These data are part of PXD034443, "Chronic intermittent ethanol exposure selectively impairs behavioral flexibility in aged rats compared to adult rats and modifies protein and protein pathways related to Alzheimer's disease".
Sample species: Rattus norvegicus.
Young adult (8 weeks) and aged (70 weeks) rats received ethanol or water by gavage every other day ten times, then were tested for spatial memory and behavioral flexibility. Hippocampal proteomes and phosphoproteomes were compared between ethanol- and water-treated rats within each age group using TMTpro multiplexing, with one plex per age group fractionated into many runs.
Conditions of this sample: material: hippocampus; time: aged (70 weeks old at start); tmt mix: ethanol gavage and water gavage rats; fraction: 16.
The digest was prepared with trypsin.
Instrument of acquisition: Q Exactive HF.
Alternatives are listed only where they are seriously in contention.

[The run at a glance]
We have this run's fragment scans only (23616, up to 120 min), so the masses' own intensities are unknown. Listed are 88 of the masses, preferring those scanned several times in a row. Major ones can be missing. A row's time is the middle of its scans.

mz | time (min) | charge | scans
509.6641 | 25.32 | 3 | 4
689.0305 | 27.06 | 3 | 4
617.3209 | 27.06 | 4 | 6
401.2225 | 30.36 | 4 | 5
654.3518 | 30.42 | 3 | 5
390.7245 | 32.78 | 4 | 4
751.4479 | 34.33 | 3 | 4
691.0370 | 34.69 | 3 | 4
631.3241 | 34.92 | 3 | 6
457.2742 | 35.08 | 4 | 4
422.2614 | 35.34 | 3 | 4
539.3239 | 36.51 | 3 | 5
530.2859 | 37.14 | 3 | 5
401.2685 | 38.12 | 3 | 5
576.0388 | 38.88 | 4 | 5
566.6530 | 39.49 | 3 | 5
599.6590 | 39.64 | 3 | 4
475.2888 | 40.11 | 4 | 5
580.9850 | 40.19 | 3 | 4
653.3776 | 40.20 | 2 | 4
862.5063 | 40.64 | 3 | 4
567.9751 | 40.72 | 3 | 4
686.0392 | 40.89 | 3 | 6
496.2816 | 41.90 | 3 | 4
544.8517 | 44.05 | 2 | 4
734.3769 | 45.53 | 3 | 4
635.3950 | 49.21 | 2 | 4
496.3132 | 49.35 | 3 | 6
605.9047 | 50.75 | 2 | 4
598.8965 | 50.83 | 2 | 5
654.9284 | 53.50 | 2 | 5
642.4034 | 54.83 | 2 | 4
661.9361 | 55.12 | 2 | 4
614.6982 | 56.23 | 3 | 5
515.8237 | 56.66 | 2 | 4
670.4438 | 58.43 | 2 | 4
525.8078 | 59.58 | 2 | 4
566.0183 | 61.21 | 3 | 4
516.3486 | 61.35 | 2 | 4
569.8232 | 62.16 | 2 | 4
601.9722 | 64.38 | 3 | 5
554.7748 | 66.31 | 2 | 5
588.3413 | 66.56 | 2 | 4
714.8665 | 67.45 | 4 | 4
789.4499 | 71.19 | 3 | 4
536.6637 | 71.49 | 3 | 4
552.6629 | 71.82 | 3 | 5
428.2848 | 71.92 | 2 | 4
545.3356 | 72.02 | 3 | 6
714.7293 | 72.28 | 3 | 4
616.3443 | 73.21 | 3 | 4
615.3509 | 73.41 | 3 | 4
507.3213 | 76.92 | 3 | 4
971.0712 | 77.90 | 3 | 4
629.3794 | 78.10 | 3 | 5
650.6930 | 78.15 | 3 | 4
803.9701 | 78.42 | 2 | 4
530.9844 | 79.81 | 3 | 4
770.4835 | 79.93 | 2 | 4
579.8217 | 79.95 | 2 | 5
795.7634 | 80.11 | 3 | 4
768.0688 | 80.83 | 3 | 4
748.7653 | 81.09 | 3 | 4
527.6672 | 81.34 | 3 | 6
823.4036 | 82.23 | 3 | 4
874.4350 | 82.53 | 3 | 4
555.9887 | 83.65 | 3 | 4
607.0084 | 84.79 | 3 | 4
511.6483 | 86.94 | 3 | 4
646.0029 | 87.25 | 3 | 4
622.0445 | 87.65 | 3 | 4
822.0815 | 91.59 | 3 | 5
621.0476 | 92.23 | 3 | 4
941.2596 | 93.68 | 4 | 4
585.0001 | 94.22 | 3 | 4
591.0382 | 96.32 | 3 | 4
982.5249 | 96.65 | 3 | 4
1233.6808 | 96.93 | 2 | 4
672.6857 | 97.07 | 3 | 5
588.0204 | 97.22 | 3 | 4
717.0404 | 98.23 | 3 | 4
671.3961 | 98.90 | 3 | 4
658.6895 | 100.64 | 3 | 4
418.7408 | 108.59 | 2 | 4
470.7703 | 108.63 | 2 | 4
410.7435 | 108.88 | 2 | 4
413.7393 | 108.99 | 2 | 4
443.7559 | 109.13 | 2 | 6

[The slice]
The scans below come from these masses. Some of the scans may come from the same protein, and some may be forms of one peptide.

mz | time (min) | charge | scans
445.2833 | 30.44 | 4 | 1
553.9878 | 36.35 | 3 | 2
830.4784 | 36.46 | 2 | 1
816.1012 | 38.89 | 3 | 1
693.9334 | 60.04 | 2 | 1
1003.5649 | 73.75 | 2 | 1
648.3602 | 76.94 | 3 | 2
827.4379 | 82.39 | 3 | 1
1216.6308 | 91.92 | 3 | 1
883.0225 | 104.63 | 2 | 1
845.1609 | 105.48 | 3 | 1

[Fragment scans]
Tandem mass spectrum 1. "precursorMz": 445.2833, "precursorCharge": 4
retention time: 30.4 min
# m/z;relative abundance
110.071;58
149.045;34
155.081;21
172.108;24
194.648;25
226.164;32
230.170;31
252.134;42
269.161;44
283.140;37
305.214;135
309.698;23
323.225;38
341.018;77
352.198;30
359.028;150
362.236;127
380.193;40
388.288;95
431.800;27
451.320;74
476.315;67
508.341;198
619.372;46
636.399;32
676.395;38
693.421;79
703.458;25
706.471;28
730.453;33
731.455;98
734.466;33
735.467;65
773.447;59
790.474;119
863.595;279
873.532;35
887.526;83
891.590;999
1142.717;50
Best match: [+304.2071]-GPK[+304.2071]PPGQGK[+304.2071] 0.99
Protein: NAC alpha domain containing (Nacad, A0ABK0L8A8)
Identified fragments: 891.590 b3 | 863.595 a3 | 508.341 y2 | 305.214 cleaved tag | 362.236 b1 | 790.474 y5 | 887.526 y6 | 693.421 y4 | 451.320 y1 | 773.447 y5-NH3 | 1142.717 b6 | 619.372 y3-NH3 | 252.134 int(PPG) | 380.193 int(PPGQ) | 676.395 y4-NH3 | 283.140 int(PGQ) | 636.399 y3 | 226.164 y1++ | 155.081 int(PG)

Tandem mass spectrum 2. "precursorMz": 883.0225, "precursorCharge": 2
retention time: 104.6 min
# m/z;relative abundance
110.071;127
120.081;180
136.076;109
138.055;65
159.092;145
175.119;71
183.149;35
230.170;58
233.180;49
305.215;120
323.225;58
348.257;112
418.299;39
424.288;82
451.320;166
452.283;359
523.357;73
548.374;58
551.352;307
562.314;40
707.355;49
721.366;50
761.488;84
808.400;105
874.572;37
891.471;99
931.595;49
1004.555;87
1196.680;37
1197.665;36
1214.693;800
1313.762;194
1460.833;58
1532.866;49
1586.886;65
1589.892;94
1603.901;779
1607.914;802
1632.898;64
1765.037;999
Best match: [+304.2071]-FVPIIGLAMSLSGR 0.99
Protein: Sacsin (Sacs, D4A1D3)
Identified fragments: 1765.037 precursor | 1214.693 y12 | 452.283 b1 | 551.352 b2 | 1313.762 y13 | 120.081 F immonium | 305.215 cleaved tag | 891.471 y9 | 1004.555 y10 | 761.488 b4 | 424.288 a1 | 523.357 a2 | 175.119 y1 | 721.366 y7 | 931.595 b6 | 1196.680 y12-H2O | 874.572 b5 | 1197.665 y12-NH3

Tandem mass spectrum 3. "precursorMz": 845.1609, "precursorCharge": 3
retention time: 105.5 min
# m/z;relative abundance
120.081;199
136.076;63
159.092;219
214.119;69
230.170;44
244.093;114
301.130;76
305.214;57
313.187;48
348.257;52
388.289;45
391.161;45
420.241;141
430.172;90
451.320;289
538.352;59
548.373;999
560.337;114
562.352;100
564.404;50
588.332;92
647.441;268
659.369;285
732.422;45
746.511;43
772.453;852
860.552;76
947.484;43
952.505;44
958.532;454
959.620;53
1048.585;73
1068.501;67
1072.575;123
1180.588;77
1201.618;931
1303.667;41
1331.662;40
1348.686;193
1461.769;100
Best match: [+304.2071]-DPAALWNQ[+0.9840]FLIVNVVPK[+304.2071] 0.95
Protein: Sacsin (Sacs, D4A1D3)
Identified fragments: 548.373 y2 | 1201.618 b8 | 772.453 b5 | 958.532 b6 | 451.320 y1 | 659.369 b4 | 647.441 y3 | 159.092 W immonium | 120.081 F immonium | 1348.686 b9 | 420.241 b1 | 1072.575 b7 | 560.337 a3 | 244.093 int(NQ[+0.9840]) | 1461.769 b10 | 588.332 b3 | 430.172 int(WNQ[+0.9840]) | 860.552 y5 | 301.130 int(WN) | 214.119 int(VN) | 305.214 cleaved tag | 959.620 y6 | 313.187 int(VNV) | 391.161 int(NQ[+0.9840]F) | 746.511 y4 | 1331.662 b9-NH3

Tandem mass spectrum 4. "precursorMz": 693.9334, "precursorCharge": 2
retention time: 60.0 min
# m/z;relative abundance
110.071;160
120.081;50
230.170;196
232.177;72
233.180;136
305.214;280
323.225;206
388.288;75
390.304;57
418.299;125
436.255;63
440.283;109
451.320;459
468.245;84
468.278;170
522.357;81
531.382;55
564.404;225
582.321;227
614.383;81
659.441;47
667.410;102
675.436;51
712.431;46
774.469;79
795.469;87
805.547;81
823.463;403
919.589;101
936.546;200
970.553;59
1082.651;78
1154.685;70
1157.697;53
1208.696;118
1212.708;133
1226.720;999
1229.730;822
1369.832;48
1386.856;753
Best match: no peptide assigned

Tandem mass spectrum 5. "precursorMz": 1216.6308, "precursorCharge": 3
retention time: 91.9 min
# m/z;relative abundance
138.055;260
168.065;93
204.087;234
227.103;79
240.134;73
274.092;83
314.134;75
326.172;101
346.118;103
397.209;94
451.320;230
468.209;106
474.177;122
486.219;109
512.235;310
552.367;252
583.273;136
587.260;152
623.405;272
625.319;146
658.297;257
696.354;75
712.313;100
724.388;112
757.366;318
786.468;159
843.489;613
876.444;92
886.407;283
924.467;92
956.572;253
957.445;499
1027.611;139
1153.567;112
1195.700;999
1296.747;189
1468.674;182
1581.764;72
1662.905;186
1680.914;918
Best match: C[+57.0215]GQQLAVEAPVEADLVSTVPESATPAALGYATK[+304.2071] 0.99
Protein: Amidophosphoribosyltransferase (Ppat, A0A8I6A2E8)
Identified fragments: 1195.700 y9 | 1680.914 y14 | 843.489 y5 | 957.445 b9 | 757.366 b7 | 512.235 int(PVEAD) | 886.407 b8 | 623.405 y3 | 658.297 b6 | 956.572 y6 | 552.367 y2 | 451.320 y1 | 1296.747 y10 | 1662.905 y14-H2O | 1468.674 b14 | 786.468 y4 | 587.260 b5 | 625.319 int(PVEADL) | 1027.611 y7 | 583.273 int(PESATP) | 474.177 b4 | 1153.567 b11 | 486.219 int(PESAT) | 346.118 b3 | 326.172 int(PVE) | 397.209 int(VEAP) | 227.103 int(PE) | 314.134 int(PES) | 240.134 int(PAA) | 1581.764 b15

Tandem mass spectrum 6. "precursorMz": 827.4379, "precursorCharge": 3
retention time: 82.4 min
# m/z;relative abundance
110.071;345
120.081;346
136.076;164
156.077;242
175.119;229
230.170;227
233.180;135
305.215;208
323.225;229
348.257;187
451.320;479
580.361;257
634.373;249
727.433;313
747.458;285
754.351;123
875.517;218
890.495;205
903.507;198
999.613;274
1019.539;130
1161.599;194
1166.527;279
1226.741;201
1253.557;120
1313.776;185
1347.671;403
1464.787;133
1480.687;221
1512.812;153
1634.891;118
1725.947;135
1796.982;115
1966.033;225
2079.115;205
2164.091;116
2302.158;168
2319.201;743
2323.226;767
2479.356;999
Best match: [+304.2071]-DITIQEN[+0.9840]GNGLEYFEK[+304.2071] at M+1 0.50 or [+304.2071]-DITIQENGN[+0.9840]GLEYFEK[+304.2071] at M+1 0.40
Protein: Amidophosphoribosyltransferase (Ppat, A0A8I6A2E8)
Identified fragments, assuming the first: 451.320 y1 | 1347.671 b10 | 120.081 F immonium | 727.433 y3 | 747.458 b4 | 580.361 y2 | 634.373 b3 | 875.517 b5 | 305.215 cleaved tag | 890.495 y4 | 136.076 Y immonium | 1019.539 y5

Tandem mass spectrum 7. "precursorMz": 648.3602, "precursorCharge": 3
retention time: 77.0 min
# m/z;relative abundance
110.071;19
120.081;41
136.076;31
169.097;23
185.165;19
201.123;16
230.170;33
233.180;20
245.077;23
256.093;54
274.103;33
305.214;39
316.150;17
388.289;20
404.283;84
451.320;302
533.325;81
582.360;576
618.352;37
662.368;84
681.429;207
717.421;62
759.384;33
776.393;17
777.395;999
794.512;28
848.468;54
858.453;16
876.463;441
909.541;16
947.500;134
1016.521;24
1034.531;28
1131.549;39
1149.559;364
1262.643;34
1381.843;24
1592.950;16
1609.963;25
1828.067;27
Best match: [+304.2071]-VEEDVASDLVMK[+304.2071] 0.99
Protein: UDP-glucose:glycoprotein glucosyltransferase 1 (Uggt1, Q9JLA3)
Identified fragments: 777.395 b4 | 582.360 y2 | 876.463 b5 | 1149.559 b8 | 451.320 y1 | 681.429 y3 | 947.500 b6 | 662.368 b3 | 404.283 b1 | 533.325 b2 | 256.093 int(ASD-H2O) | 848.468 a5 | 1131.549 b8-H2O | 305.214 cleaved tag | 1262.643 b9 | 274.103 int(ASD) | 759.384 b4-H2O | 1034.531 b7 | 794.512 y4 | 1016.521 b7-H2O | 245.077 int(ED) | 316.150 int(SDL) | 909.541 y5 | 858.453 b5-H2O

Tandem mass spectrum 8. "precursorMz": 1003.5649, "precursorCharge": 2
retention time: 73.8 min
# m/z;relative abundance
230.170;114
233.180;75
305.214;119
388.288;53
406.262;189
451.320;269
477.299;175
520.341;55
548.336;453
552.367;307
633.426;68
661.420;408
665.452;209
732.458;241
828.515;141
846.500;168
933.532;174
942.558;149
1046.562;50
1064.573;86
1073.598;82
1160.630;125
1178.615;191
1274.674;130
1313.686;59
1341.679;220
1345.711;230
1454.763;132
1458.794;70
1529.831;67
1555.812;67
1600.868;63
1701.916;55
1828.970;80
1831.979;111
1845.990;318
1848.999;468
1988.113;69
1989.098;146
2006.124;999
Best match: [+304.2071]-TAAIANSMNYLTK[+304.2071] 0.99
Protein: UDP-glucose:glycoprotein glucosyltransferase 1 (Uggt1, Q9JLA3)
Identified fragments: 2006.124 precursor | 548.336 b3 | 661.420 b4 | 552.367 y2 | 451.320 y1 | 732.458 b5 | 1345.711 y9 | 1341.679 b10 | 665.452 y3 | 1178.615 b9 | 406.262 b1 | 477.299 b2 | 933.532 b7 | 846.500 b6 | 942.558 y5 | 828.515 y4 | 1454.763 b11 | 1274.674 y8 | 1160.630 y7 | 305.214 cleaved tag | 1064.573 b8 | 1073.598 y6 | 1458.794 y10 | 633.426 a4 | 1555.812 b12 | 1529.831 y11 | 1600.868 y12 | 1313.686 a10 | 520.341 a3 | 1046.562 b8-H2O

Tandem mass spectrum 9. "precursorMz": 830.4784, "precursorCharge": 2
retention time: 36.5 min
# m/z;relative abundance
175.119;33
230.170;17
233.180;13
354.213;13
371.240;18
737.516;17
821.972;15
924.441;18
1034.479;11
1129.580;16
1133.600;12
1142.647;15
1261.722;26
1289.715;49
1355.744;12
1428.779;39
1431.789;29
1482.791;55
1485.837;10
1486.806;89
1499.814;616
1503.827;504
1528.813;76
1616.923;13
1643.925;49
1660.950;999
Best match: [+304.2071]-K[+304.2071]GTC[+57.0215]SFPVR 0.90
Protein: Numb-like protein (Numbl, A1L1I3)
Identified fragments: 1289.715 b6 | 175.119 y1 | 1261.722 a6 | 371.240 y3 | 737.516 b1 | 1142.647 b5 | 821.972 precursor-NH3++ | 354.213 y3-NH3 | 1485.837 b8

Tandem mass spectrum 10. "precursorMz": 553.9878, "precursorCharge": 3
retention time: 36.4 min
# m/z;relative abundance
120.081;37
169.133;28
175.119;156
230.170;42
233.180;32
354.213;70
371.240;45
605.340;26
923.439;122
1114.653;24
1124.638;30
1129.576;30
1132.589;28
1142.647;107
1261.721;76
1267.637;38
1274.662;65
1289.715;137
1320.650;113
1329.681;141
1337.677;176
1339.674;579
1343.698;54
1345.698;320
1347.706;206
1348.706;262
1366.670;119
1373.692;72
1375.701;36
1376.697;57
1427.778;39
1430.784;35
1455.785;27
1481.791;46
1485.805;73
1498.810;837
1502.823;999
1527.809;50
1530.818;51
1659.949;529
The same neutral mass as scan 9, in a different charge state and at about the same time. Shared peaks include scan 9's b5, b6, y1 and y3.
Best match: [+304.2071]-K[+304.2071]GTC[+57.0215]SFPVR 0.90
Protein: Numb-like protein (Numbl, A1L1I3)
Identified fragments: 1659.949 precursor | 175.119 y1 | 1289.715 b6 | 923.439 y8 | 1142.647 b5 | 1261.721 a6 | 354.213 y3-NH3 | 371.240 y3 | 120.081 F immonium | 1124.638 b5-H2O | 605.340 y5 | 1114.653 a5

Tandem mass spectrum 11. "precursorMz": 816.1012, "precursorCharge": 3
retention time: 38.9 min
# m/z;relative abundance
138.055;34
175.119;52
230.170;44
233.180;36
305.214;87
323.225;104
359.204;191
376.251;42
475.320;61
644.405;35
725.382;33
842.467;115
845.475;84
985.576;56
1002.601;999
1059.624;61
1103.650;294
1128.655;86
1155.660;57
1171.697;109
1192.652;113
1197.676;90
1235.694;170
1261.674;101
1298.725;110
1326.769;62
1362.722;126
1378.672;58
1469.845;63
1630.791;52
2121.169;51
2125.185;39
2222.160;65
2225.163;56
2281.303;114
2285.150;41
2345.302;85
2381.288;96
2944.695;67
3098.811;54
Best match: unidentified

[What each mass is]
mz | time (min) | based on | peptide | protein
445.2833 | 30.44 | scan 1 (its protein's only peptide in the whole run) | [+304.2071]-GPK[+304.2071]PPGQGK[+304.2071] | Nacad (rests on one peptide)
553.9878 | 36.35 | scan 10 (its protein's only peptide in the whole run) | [+304.2071]-K[+304.2071]GTC[+57.0215]SFPVR | Numbl (rests on one peptide)
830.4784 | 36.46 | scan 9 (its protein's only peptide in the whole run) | [+304.2071]-K[+304.2071]GTC[+57.0215]SFPVR | Numbl (rests on one peptide)
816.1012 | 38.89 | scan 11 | unlabelled | -
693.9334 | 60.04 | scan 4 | unlabelled | -
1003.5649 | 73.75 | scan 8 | [+304.2071]-TAAIANSMNYLTK[+304.2071] | Uggt1
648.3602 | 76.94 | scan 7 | [+304.2071]-VEEDVASDLVMK[+304.2071] | Uggt1
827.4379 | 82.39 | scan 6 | [+304.2071]-DITIQEN[+0.9840]GNGLEYFEK[+304.2071] at M+1 (uncertain) | Ppat
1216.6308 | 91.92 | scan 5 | C[+57.0215]GQQLAVEAPVEADLVSTVPESATPAALGYATK[+304.2071] | Ppat
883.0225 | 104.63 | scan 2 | [+304.2071]-FVPIIGLAMSLSGR | Sacs
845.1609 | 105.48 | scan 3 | [+304.2071]-DPAALWNQ[+0.9840]FLIVNVVPK[+304.2071] | Sacs

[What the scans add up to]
- Scans 2 and 3: 2 peptides of Sacsin (Sacs, D4A1D3). These scans cover residues 415-428 and 485-501 of its 4590 residues.
- Scans 5 and 6: 2 peptides of Amidophosphoribosyltransferase (Ppat, A0A8I6A2E8). These scans cover residues 324-356 and 502-517 of its 535 residues.
- Scans 7 and 8: 2 peptides of UDP-glucose:glycoprotein glucosyltransferase 1 (Uggt1, Q9JLA3). These scans cover residues 732-744 and 938-949 of its 1551 residues.